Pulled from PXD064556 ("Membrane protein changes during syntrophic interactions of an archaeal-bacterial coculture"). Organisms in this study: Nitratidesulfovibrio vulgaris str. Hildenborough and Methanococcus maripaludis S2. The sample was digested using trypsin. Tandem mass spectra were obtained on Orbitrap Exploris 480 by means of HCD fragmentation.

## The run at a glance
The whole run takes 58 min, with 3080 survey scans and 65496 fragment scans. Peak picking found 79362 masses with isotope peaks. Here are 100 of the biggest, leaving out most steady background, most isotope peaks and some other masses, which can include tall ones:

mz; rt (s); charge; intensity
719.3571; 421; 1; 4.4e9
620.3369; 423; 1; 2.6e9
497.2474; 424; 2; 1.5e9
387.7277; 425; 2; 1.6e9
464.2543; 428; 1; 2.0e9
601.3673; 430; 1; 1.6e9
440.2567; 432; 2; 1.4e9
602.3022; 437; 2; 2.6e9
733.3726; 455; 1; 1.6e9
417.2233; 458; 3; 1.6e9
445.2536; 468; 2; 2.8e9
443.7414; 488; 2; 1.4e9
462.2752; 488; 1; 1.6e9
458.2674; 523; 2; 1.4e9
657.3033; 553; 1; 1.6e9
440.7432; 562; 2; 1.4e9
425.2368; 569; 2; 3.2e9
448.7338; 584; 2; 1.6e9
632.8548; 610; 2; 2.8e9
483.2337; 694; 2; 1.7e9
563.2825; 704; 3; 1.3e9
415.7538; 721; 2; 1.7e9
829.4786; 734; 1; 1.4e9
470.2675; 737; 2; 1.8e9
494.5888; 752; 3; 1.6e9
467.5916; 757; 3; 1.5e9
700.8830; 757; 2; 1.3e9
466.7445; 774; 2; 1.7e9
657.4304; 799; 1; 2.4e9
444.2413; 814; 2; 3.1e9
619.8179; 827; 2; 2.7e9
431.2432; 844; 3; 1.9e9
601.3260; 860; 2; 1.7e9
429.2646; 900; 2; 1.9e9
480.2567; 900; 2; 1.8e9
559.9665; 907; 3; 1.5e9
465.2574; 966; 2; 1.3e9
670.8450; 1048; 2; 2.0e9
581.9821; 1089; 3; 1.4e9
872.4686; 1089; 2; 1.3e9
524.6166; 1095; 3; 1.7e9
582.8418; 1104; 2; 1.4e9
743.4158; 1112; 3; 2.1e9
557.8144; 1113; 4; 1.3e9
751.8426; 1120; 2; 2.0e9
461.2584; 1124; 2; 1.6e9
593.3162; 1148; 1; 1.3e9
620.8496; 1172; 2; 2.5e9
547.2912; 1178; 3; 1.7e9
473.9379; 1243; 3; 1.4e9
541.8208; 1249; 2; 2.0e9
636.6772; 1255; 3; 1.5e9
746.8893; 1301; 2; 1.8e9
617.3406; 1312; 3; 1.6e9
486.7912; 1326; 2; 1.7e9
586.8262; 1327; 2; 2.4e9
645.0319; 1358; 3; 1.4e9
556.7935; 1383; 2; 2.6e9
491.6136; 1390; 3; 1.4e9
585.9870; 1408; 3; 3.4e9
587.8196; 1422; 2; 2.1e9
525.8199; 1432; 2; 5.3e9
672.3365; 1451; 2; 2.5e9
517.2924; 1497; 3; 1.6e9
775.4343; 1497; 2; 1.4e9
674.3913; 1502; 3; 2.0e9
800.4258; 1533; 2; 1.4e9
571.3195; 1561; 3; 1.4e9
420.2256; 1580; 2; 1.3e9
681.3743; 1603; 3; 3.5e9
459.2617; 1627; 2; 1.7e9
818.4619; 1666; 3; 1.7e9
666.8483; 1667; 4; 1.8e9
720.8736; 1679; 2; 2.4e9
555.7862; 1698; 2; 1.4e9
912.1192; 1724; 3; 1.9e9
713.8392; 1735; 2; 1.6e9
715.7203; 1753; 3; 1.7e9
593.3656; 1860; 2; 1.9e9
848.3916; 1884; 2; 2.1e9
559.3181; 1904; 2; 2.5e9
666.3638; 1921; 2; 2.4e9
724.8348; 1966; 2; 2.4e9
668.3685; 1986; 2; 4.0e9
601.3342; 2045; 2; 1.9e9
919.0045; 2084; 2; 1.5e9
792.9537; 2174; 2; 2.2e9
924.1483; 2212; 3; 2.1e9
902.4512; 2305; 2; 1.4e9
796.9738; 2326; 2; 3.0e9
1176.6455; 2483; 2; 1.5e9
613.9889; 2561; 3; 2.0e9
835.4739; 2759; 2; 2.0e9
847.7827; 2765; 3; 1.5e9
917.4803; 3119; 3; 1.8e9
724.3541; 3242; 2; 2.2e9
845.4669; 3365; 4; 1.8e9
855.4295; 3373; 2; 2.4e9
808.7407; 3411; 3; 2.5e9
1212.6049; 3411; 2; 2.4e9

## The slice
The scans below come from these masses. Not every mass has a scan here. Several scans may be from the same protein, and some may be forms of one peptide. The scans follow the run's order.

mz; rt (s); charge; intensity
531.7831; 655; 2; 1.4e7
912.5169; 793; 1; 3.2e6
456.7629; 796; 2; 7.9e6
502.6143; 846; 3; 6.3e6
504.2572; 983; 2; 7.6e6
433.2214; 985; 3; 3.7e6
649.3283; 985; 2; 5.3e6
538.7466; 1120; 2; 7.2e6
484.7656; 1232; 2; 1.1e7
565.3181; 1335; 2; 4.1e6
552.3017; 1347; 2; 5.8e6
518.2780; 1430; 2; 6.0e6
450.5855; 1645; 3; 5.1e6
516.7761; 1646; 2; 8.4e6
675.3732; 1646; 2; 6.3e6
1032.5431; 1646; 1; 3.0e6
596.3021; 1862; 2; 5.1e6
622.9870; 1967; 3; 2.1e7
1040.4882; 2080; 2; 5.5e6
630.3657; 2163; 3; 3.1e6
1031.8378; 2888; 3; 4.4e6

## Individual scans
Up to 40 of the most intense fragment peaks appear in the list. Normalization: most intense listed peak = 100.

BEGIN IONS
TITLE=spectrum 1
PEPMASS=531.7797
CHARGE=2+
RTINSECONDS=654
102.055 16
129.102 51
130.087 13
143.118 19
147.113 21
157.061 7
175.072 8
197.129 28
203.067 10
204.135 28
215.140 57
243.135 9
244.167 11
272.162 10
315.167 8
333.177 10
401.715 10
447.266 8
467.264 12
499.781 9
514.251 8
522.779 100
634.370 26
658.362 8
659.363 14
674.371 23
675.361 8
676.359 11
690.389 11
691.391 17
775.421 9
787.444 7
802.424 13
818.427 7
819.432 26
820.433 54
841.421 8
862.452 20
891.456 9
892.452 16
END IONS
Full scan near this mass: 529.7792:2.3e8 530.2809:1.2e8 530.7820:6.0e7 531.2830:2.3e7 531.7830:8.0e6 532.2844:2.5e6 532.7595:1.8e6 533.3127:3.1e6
Labelled peaks: imm(E) (102.055) | y1-H2O (129.102) | y1-NH3 (130.087) | y1 (147.113) | y2 (204.135) | prec-CH4SO++ (499.781) | prec-H2O++ (522.779) | b7-H2O (841.421)
Assignment: QVELLEM[+15.9949]GK (confidence 20%); IEQDLM[+15.9949]IGK (confidence 10%)
From: a variant or close relative of S-adenosyl-L-methionine-dependent tRNA 4-demethylwyosine synthase (taw1, Q6LXB2), if the peptide is right

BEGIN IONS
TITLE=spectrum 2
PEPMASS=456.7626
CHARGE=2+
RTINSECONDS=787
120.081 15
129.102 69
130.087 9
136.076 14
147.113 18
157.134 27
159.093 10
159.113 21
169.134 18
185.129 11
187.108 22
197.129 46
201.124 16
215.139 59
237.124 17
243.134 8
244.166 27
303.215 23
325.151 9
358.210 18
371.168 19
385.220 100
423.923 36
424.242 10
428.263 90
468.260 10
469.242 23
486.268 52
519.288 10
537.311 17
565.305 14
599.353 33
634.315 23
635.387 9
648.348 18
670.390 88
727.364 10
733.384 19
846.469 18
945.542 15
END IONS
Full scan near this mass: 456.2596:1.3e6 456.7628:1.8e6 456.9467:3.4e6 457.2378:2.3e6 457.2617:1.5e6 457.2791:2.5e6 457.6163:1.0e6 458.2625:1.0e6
Labelled peaks: y1-H2O (129.102) | y1-NH3 (130.087) | y1 (147.113) | a2 (215.139) | b2 (243.134) | y2 (244.166) | y3 (358.210) | y4-H2O (468.260) | y4-NH3 (469.242) | y4 (486.268) | y5 (599.353) | y6 (670.390)
Assignment: EIAIQNPK (confidence 99%)
From: Signal recognition particle 19 kDa protein (srp19, Q6LY84)

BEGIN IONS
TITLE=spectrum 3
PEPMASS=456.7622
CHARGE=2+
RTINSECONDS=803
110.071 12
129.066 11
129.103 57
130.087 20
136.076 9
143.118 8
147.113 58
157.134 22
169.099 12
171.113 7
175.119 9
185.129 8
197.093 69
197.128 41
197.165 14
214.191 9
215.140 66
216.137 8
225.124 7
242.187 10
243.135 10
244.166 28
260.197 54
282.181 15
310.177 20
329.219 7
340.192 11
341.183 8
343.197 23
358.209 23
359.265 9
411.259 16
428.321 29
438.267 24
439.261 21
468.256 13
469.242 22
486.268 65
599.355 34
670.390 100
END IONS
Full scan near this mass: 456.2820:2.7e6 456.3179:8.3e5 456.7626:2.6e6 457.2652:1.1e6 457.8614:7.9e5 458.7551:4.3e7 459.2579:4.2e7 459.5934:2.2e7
The same precursor as scan 2 and at about the same time. Shared peaks include that scan's b2, y1, y2, y3, y4, y5 and y6.
Labelled peaks: y1-H2O (129.103) | y1-NH3 (130.087) | y1 (147.113) | internal-IA-CO (157.134) | internal-IA (185.129) | a2 (215.140) | b2-H2O (225.124) | b2 (243.135) | y2 (244.166) | y3-NH3 (341.183) | y3 (358.209) | y4-H2O (468.256) | y4-NH3 (469.242) | y4 (486.268) | y5 (599.355) | y6 (670.390)
Assignment: EIAIQNPK (confidence 99%)
From: Signal recognition particle 19 kDa protein (srp19, Q6LY84)

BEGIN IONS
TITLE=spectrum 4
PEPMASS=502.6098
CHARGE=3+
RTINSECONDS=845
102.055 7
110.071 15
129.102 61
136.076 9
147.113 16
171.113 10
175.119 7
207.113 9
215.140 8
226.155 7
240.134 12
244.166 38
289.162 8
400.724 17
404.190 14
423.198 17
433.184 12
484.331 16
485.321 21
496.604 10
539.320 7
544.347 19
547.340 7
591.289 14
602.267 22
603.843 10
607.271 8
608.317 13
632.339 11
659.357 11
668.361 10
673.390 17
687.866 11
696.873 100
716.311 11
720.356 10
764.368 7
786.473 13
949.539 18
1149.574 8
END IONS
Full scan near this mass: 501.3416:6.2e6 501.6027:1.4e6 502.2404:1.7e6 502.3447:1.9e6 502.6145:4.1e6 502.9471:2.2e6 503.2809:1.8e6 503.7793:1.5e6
Labelled peaks: imm(E) (102.055) | y1-H2O (129.102) | imm(Y) (136.076) | y1 (147.113) | b2 (171.113) | y2-H2O (226.155) | y2 (244.166) | prec-H2O+++ (496.604) | y9++ (539.320) | y5 (544.347) | y10++ (603.843) | y11-H2O++ (659.357) | y11++ (668.361) | y6 (673.390) | y12-H2O++ (687.866) | y12++ (696.873) | b6 (720.356) | y7 (786.473) | y8 (949.539)
Assignment: IGEEKYLEATKPK (confidence 90%)
From: S-adenosyl-L-methionine-dependent tRNA 4-demethylwyosine synthase (taw1, Q6LXB2)

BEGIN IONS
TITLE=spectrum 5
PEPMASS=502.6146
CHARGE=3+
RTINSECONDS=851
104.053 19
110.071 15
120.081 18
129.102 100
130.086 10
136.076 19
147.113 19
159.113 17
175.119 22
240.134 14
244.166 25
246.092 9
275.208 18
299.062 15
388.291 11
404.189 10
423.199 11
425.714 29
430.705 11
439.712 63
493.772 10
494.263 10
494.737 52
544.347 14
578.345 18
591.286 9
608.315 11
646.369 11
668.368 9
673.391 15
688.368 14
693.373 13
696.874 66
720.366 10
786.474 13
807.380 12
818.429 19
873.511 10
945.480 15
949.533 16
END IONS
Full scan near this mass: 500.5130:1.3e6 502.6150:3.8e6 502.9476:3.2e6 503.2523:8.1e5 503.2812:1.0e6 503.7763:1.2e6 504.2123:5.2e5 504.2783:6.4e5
The same precursor as scan 4 and at about the same time. Recurring here: that scan's y1, y2, y5, y6, y7, y8, y11++ and y12++.
Labelled peaks: y1-H2O (129.102) | y1-NH3 (130.086) | imm(Y) (136.076) | y1 (147.113) | y2 (244.166) | y5 (544.347) | y11++ (668.368) | y6 (673.391) | y12-NH3++ (688.368) | y12++ (696.874) | y7 (786.474) | y8 (949.533)
Assignment: IGEEKYLEATKPK (confidence 99%)
From: S-adenosyl-L-methionine-dependent tRNA 4-demethylwyosine synthase (taw1, Q6LXB2)

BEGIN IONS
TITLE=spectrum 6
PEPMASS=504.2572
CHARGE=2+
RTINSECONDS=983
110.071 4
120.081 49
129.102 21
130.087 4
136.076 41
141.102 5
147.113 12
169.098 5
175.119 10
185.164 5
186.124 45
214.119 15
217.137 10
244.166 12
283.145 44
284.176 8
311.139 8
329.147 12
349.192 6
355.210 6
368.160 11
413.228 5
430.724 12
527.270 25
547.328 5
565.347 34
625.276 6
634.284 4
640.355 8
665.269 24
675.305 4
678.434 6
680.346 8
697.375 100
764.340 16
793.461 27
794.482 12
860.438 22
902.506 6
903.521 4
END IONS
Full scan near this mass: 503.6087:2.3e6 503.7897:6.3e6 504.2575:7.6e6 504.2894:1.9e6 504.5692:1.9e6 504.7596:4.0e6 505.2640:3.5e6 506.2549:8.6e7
Labelled peaks: imm(H) (110.071) | imm(F) (120.081) | imm(Y) (136.076) | y1 (175.119) | a2 (283.145) | b2 (311.139) | y6++ (349.192) | b3 (368.160) | y3 (413.228) | y7++ (430.724) | y4 (527.270) | y5 (640.355) | y6-NH3 (680.346) | y6 (697.375) | y7 (860.438)
Assignment: FYGINTHR (confidence 99%)
From: S-adenosyl-L-methionine-dependent tRNA 4-demethylwyosine synthase (taw1, Q6LXB2)
Likely interfering peptide: NVDIPIAHK, charge 2, m/z 503.79; its peaks: y1 (147.113) | b2 (214.119) | b3 (329.147) | y3 (355.210) | y5 (565.347) | y6 (678.434) | y7 (793.461)

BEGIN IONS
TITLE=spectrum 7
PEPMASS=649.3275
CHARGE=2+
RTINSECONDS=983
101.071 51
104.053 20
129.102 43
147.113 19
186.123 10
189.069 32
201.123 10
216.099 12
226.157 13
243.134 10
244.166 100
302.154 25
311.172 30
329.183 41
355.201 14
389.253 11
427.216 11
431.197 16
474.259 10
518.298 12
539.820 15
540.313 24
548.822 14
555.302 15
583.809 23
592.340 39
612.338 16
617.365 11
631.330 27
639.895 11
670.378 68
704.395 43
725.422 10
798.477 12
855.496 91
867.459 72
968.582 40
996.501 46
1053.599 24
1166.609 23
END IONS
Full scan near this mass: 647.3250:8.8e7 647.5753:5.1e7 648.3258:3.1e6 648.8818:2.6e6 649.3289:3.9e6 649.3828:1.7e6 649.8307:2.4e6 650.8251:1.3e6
Labelled peaks: imm(M) (104.053) | y1-H2O (129.102) | y1 (147.113) | b2 (189.069) | b3 (302.154) | y3 (389.253) | b4 (431.197) | y4 (518.298) | y9++ (555.302) | y10++ (583.809) | y5 (617.365) | y6 (704.395) | y7 (867.459) | y8 (996.501) | y10 (1166.609)
Assignment: MGLEYSVENKK (confidence 99%)
From: Signal recognition particle 19 kDa protein (srp19, Q6LY84)

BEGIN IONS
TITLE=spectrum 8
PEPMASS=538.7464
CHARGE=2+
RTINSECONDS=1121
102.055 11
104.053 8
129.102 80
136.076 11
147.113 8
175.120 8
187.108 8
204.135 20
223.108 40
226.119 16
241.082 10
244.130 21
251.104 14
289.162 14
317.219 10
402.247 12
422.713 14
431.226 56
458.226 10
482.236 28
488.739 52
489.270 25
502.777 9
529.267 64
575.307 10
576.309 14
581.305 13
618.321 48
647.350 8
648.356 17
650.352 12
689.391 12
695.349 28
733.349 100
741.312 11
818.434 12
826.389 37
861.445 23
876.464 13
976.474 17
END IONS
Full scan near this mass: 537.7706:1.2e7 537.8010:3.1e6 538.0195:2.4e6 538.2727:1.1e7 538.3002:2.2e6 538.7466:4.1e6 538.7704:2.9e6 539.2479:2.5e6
Labelled peaks: imm(M) (104.053) | imm(Y) (136.076) | y1 (175.120) | a2 (223.108) | b2 (251.104) | y4 (482.236) | y5 (581.305) | y6 (695.349) | y7 (826.389)
Assignment: SYMNVGYSR (confidence 99%)
From: S-adenosyl-L-methionine-dependent tRNA 4-demethylwyosine synthase (taw1, Q6LXB2)

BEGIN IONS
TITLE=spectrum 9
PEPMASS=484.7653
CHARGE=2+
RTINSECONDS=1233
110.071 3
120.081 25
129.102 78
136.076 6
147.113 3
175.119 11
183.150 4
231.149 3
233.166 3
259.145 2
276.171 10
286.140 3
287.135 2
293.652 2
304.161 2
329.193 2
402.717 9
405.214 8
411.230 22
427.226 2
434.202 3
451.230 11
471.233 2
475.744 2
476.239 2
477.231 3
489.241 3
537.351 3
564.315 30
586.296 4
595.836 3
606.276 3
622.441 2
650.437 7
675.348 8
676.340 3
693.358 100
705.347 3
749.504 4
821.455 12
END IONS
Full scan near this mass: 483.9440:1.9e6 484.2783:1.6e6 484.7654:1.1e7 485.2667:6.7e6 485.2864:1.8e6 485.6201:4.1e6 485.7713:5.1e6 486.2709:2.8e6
Labelled peaks: imm(F) (120.081) | y1 (175.119) | b2-NH3 (259.145) | b2 (276.171) | y2-NH3 (287.135) | y2 (304.161) | y6-NH3++ (402.717) | b3 (405.214) | y6++ (411.230) | y3-NH3 (434.202) | y3 (451.230) | y4 (564.315) | y5-H2O (675.348) | y5 (693.358) | y6 (821.455)
Assignment: FKELFER (confidence 99%)
From: S-adenosyl-L-methionine-dependent tRNA 4-demethylwyosine synthase (taw1, Q6LXB2)

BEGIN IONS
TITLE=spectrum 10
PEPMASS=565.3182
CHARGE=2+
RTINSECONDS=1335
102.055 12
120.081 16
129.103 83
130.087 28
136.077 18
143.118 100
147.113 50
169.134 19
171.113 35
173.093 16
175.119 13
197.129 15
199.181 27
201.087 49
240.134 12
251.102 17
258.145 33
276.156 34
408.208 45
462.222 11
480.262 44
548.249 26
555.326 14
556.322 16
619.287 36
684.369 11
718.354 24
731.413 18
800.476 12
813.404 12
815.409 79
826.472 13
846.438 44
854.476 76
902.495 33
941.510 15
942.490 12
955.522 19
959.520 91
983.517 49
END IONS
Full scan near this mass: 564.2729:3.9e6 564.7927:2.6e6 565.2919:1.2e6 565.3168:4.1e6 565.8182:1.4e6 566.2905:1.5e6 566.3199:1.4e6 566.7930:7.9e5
Labelled peaks: imm(E) (102.055) | y1-H2O (129.103) | y1-NH3 (130.087) | a2 (143.118) | y1 (147.113) | b2 (171.113) | y2-H2O (258.145) | y2 (276.156) | y4 (462.222) | y8++ (480.262) | b5 (555.326) | y6 (731.413) | y7 (846.438) | b8 (854.476) | y8-H2O (941.510) | y8-NH3 (942.490) | a9 (955.522) | y8 (959.520) | b9 (983.517)
Assignment: GILDRIGEEK (confidence 99%)
From: S-adenosyl-L-methionine-dependent tRNA 4-demethylwyosine synthase (taw1, Q6LXB2)

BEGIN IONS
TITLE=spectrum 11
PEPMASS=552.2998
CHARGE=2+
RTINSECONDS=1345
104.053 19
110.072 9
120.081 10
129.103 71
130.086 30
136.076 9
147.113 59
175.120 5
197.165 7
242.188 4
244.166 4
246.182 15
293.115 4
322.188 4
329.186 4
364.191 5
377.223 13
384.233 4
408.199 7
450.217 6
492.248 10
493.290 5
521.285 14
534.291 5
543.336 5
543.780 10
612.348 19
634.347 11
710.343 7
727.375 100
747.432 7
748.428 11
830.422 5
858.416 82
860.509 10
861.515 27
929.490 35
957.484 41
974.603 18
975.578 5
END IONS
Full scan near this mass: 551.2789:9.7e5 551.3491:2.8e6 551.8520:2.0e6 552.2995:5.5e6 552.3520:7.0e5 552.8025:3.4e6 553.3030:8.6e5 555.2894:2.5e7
Labelled peaks: imm(M) (104.053) | y1-H2O (129.103) | y1-NH3 (130.086) | y1 (147.113) | y2 (246.182) | b6++ (364.191) | y3 (377.223) | b3 (384.233) | y4 (492.248) | prec-NH3++ (543.780) | b5 (612.348) | b6-NH3 (710.343) | b6 (727.375) | a7 (830.422) | b7 (858.416) | a8 (929.490) | b8 (957.484)
Assignment: RLNLDDMVK (confidence 99%)
From: S-adenosyl-L-methionine-dependent tRNA 4-demethylwyosine synthase (taw1, Q6LXB2)

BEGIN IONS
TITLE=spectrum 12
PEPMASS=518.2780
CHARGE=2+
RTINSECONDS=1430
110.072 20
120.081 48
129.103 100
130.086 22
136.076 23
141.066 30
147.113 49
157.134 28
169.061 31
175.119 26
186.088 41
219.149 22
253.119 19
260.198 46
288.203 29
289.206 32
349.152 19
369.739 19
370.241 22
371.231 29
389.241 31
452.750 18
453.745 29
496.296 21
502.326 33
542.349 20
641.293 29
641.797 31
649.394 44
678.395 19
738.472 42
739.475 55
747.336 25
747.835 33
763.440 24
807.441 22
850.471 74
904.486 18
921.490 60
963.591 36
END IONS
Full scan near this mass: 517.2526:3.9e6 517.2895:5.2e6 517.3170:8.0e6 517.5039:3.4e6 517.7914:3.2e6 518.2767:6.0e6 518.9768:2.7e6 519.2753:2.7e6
Labelled peaks: imm(F) (120.081) | y1-H2O (129.103) | y1-NH3 (130.086) | y1 (147.113) | b2-NH3 (169.061) | b2 (186.088) | y2 (260.198) | internal-SNF (349.152) | y3-H2O (371.231) | y3 (389.241) | y4 (502.326) | y5 (649.394) | y6 (763.440) | y7 (850.471)
Assignment: ANSNFIELK (confidence 99%)
From: S-adenosyl-L-methionine-dependent tRNA 4-demethylwyosine synthase (taw1, Q6LXB2)

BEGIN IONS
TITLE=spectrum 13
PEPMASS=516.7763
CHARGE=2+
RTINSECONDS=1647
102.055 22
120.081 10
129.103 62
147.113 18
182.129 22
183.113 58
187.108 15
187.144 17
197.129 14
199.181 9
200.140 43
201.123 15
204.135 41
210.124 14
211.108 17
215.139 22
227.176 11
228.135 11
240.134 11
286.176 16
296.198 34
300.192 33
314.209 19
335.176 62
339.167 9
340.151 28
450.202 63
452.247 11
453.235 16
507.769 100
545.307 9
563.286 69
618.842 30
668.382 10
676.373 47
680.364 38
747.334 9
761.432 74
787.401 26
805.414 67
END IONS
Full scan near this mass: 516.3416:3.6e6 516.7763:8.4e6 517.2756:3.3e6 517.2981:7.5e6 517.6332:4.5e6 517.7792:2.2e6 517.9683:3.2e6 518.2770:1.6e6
Labelled peaks: imm(E) (102.055) | y1-H2O (129.103) | y1 (147.113) | y2-NH3 (187.108) | internal-LL-CO (199.181) | a2 (200.140) | y2 (204.135) | b2-H2O (210.124) | b2-NH3 (211.108) | internal-LL (227.176) | b2 (228.135) | y3 (335.176) | b3-H2O (339.167) | b3-NH3 (340.151) | y4 (450.202) | b4-H2O (452.247) | b4-NH3 (453.235) | prec-H2O++ (507.769) | y5 (563.286) | y6 (676.373) | b6-H2O (680.364) | y7-H2O (787.401) | y7 (805.414)
Assignment: QVELLDMGK (confidence 99%)
From: S-adenosyl-L-methionine-dependent tRNA 4-demethylwyosine synthase (taw1, Q6LXB2)

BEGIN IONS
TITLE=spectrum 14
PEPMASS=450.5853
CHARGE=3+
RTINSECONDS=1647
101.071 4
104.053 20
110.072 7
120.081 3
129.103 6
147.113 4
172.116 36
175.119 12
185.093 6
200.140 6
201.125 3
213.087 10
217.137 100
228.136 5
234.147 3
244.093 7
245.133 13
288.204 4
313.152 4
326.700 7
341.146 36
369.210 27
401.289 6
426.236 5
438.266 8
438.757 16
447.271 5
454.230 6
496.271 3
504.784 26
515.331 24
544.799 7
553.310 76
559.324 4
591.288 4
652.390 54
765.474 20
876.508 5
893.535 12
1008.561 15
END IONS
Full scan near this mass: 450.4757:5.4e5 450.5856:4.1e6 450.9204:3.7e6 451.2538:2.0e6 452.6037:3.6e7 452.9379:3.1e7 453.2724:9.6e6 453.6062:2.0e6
Labelled peaks: imm(Q) (101.071) | imm(M) (104.053) | imm(H) (110.072) | y1 (175.119) | internal-PD-CO (185.093) | internal-NI-CO (200.140) | internal-PD (213.087) | a2 (217.137) | internal-NI (228.136) | internal-DQ (244.093) | b2 (245.133) | y2 (288.204) | y5++ (326.700) | internal-PDQ (341.146) | y9+++ (369.210) | y3 (401.289) | y7-NH3++ (438.757) | y7++ (447.271) | internal-IPDQ (454.230) | y8-NH3++ (496.271) | y8++ (504.784) | y4 (515.331) | y9-NH3++ (544.799) | y9++ (553.310) | internal-PDQIH (591.288) | y5 (652.390) | y6 (765.474) | y7-NH3 (876.508) | y7 (893.535) | y8 (1008.561)
Assignment: MIPDQIHNILR (confidence 99%)
From: S-adenosyl-L-methionine-dependent tRNA 4-demethylwyosine synthase (taw1, Q6LXB2)

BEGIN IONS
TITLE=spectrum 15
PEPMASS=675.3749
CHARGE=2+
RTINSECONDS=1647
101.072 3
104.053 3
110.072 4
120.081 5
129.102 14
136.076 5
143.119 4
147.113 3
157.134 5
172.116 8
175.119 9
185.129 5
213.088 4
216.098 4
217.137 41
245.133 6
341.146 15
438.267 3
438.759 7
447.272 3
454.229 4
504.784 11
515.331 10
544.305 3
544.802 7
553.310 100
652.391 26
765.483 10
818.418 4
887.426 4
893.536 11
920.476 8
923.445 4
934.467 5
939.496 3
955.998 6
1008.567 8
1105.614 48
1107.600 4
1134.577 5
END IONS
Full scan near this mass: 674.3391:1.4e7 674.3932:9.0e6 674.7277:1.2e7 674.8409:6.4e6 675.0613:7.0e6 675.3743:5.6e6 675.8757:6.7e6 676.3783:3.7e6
Same neutral mass as scan 14, at another charge and at about the same time. Recurring here: scan 14's y4, y5, y6, y7, y7++, y8, y8++ and y9++.
Labelled peaks: imm(Q) (101.072) | imm(M) (104.053) | imm(H) (110.072) | y1 (175.119) | internal-PD (213.088) | a2 (217.137) | b2 (245.133) | internal-PDQ (341.146) | y7-NH3++ (438.759) | y7++ (447.272) | internal-IPDQ (454.229) | y8++ (504.784) | y4 (515.331) | y9-H2O++ (544.305) | y9-NH3++ (544.802) | y9++ (553.310) | y5 (652.391) | y6 (765.483) | y7 (893.536) | y8 (1008.567) | y9 (1105.614)
Assignment: MIPDQIHNILR (confidence 99%)
From: S-adenosyl-L-methionine-dependent tRNA 4-demethylwyosine synthase (taw1, Q6LXB2)

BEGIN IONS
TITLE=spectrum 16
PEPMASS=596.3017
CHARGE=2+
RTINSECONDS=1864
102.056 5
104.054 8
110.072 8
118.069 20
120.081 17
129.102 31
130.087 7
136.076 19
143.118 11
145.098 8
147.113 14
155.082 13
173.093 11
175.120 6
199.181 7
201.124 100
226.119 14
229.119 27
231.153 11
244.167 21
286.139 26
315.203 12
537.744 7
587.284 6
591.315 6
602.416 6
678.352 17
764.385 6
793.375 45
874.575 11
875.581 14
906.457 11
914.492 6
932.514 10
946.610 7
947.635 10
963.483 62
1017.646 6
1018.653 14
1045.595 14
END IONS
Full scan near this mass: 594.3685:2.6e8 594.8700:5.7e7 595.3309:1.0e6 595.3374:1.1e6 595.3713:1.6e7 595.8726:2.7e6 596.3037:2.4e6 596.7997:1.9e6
Labelled peaks: imm(E) (102.056) | imm(F) (120.081) | y1-H2O (129.102) | y1-NH3 (130.087) | y1 (147.113) | a2 (201.124) | b2 (229.119) | y2 (244.167) | b3 (286.139) | y3 (315.203) | y5 (591.315) | y6 (678.352) | y7 (793.375) | y8 (906.457) | y9 (963.483)
Assignment: DLGLDSFEAPK (confidence 99%)
From: S-adenosyl-L-methionine-dependent tRNA 4-demethylwyosine synthase (taw1, Q6LXB2)

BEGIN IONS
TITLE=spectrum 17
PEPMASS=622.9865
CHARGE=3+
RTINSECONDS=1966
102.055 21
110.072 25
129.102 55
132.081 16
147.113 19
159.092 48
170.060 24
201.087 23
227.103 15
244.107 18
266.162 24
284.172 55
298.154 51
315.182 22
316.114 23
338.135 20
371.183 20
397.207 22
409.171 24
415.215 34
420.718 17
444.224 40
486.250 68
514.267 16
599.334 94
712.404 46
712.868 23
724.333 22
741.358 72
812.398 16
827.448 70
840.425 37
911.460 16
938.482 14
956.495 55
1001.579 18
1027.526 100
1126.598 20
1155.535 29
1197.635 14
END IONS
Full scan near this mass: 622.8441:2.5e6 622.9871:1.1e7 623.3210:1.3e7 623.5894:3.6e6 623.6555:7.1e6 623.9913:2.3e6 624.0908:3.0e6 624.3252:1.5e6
Labelled peaks: imm(E) (102.055) | imm(H) (110.072) | y1-H2O (129.102) | y1 (147.113) | imm(W) (159.092) | internal-EA (201.087) | internal-EP (227.103) | y2-H2O (266.162) | y2 (284.172) | b2-NH3 (298.154) | b2 (315.182) | internal-AED (316.114) | b6++ (371.183) | internal-PEAV (397.207) | y3 (415.215) | b7++ (420.718) | b3 (444.224) | y4 (486.250) | y9++ (514.267) | y5 (599.334) | b6-NH3 (724.333) | b6 (741.358) | y7 (827.448) | b7 (840.425) | b8 (911.460) | y8-H2O (938.482) | y8 (956.495) | y9 (1027.526) | y10 (1126.598) | b10 (1155.535) | y11 (1197.635)
Assignment: WKEPEAVAEDILAMHK (confidence 99%)
From: S-adenosyl-L-methionine-dependent tRNA 4-demethylwyosine synthase (taw1, Q6LXB2)

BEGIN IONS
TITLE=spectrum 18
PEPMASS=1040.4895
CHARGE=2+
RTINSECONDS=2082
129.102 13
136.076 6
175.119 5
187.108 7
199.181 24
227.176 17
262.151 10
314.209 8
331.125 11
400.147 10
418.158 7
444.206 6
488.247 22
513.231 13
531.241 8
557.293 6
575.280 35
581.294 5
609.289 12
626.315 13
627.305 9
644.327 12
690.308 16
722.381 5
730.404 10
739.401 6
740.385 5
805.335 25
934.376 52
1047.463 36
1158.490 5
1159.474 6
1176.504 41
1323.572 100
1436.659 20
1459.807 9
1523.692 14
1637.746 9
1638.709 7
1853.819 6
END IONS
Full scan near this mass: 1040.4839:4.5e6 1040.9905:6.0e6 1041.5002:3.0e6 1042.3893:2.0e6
Labelled peaks: y1 (175.119) | a2 (199.181) | b2 (227.176) | y2 (262.151) | b3 (314.209) | internal-SEN (331.125) | internal-SENS (418.158) | y4 (488.247) | b5 (557.293) | y5 (575.280) | b6-H2O (626.315) | b6-NH3 (627.305) | b6 (644.327) | y6 (690.308) | b7-H2O (739.401) | b7-NH3 (740.385) | y7 (805.335) | y8 (934.376) | y9 (1047.463) | y10-H2O (1158.490) | y10-NH3 (1159.474) | y10 (1176.504) | y11 (1323.572) | y12 (1436.659) | y13 (1523.692) | y14 (1637.746) | y16 (1853.819)
Assignment: ILSENSIFEIEDDSPESR (confidence 99%)
From: S-adenosyl-L-methionine-dependent tRNA 4-demethylwyosine synthase (taw1, Q6LXB2)

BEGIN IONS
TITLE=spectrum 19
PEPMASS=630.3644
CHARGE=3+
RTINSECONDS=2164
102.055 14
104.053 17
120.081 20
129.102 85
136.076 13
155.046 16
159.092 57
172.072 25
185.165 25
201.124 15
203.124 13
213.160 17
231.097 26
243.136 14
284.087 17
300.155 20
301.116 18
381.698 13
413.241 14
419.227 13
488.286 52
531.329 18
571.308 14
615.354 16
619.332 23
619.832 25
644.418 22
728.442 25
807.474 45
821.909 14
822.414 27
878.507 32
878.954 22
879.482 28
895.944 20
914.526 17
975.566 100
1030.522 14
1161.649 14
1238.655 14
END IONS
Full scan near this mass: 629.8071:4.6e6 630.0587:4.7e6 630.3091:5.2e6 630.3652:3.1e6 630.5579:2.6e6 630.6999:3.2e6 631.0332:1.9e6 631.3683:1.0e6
Labelled peaks: imm(E) (102.055) | imm(M) (104.053) | imm(Y) (136.076) | imm(W) (159.092) | internal-EI (243.136) | y8++ (488.286) | y4 (531.329) | b5 (615.354) | y5 (644.418) | b6 (728.442) | y6 (807.474) | y7 (878.507) | b7 (914.526) | y8 (975.566) | y9 (1161.649)
Assignment: MKEIILWPAYIDLKR (confidence 98%)
From: Signal recognition particle 19 kDa protein (srp19, Q6LY84)

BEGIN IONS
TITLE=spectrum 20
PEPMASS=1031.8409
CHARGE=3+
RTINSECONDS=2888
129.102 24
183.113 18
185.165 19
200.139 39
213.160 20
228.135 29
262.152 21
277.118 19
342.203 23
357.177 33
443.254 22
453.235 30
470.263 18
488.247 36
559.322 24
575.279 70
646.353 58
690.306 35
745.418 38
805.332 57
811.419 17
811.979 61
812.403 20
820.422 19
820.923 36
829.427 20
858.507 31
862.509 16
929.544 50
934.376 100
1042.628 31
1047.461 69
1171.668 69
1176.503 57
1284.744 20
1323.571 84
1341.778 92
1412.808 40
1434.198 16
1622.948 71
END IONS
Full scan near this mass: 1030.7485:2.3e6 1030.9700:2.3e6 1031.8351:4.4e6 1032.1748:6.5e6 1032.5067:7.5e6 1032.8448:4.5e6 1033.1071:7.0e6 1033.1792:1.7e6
Labelled peaks: a2 (200.139) | b2 (228.135) | y2 (262.152) | internal-FE (277.118) | internal-VEL (342.203) | b3 (357.177) | b4-NH3 (453.235) | b4 (470.263) | y4 (488.247) | y5 (575.279) | y6 (690.306) | y7 (805.332) | b15-H2O++ (820.422) | b15-NH3++ (820.923) | b15++ (829.427) | y8 (934.376) | y9 (1047.461) | y10 (1176.503) | y11 (1323.571)
Assignment: QVELLEM[+15.9949]GKILGENSIFEIEDDSPESR (confidence 65%); QVELLDMGKILSENSIFEIEDDSPESR (confidence 20%)

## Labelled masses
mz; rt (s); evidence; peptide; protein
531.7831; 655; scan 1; QVELLEM[+15.9949]GK (only a guess); a variant or close relative of taw1, if the peptide is right
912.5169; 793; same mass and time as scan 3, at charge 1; EIAIQNPK; srp19
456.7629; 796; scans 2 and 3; EIAIQNPK; srp19
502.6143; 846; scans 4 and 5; IGEEKYLEATKPK; taw1
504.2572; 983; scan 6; FYGINTHR; taw1
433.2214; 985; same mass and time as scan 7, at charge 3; MGLEYSVENKK; srp19
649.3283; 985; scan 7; MGLEYSVENKK; srp19
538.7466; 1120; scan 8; SYMNVGYSR; taw1
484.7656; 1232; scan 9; FKELFER; taw1
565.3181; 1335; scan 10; GILDRIGEEK; taw1
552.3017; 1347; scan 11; RLNLDDMVK; taw1
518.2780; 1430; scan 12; ANSNFIELK; taw1
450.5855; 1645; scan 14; MIPDQIHNILR; taw1
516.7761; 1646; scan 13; QVELLDMGK; taw1
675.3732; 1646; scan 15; MIPDQIHNILR; taw1
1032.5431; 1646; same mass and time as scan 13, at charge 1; QVELLDMGK; taw1
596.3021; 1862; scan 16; DLGLDSFEAPK; taw1
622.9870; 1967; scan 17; WKEPEAVAEDILAMHK; taw1
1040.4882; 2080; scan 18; ILSENSIFEIEDDSPESR; taw1
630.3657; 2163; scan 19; MKEIILWPAYIDLKR; srp19
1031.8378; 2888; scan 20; QVELLEM[+15.9949]GKILGENSIFEIEDDSPESR (uncertain); -

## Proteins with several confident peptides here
- Scans 2, 3, 7 and 19: 3 peptides of Signal recognition particle 19 kDa protein (srp19, Q6LY84). These scans cover residues 1-15, 26-33 and 44-54 of its 89 residues.
- Scans 4, 5, 6, 8, 9, 10, 11, 12, 13, 14, 15, 16, 17 and 18: 12 peptides of S-adenosyl-L-methionine-dependent tRNA 4-demethylwyosine synthase (taw1, Q6LXB2). These scans cover residues 1-11, 44-51, 76-102, 110-127, 233-257 and 259-294 of its 313 residues. Scan 1 may belong here too.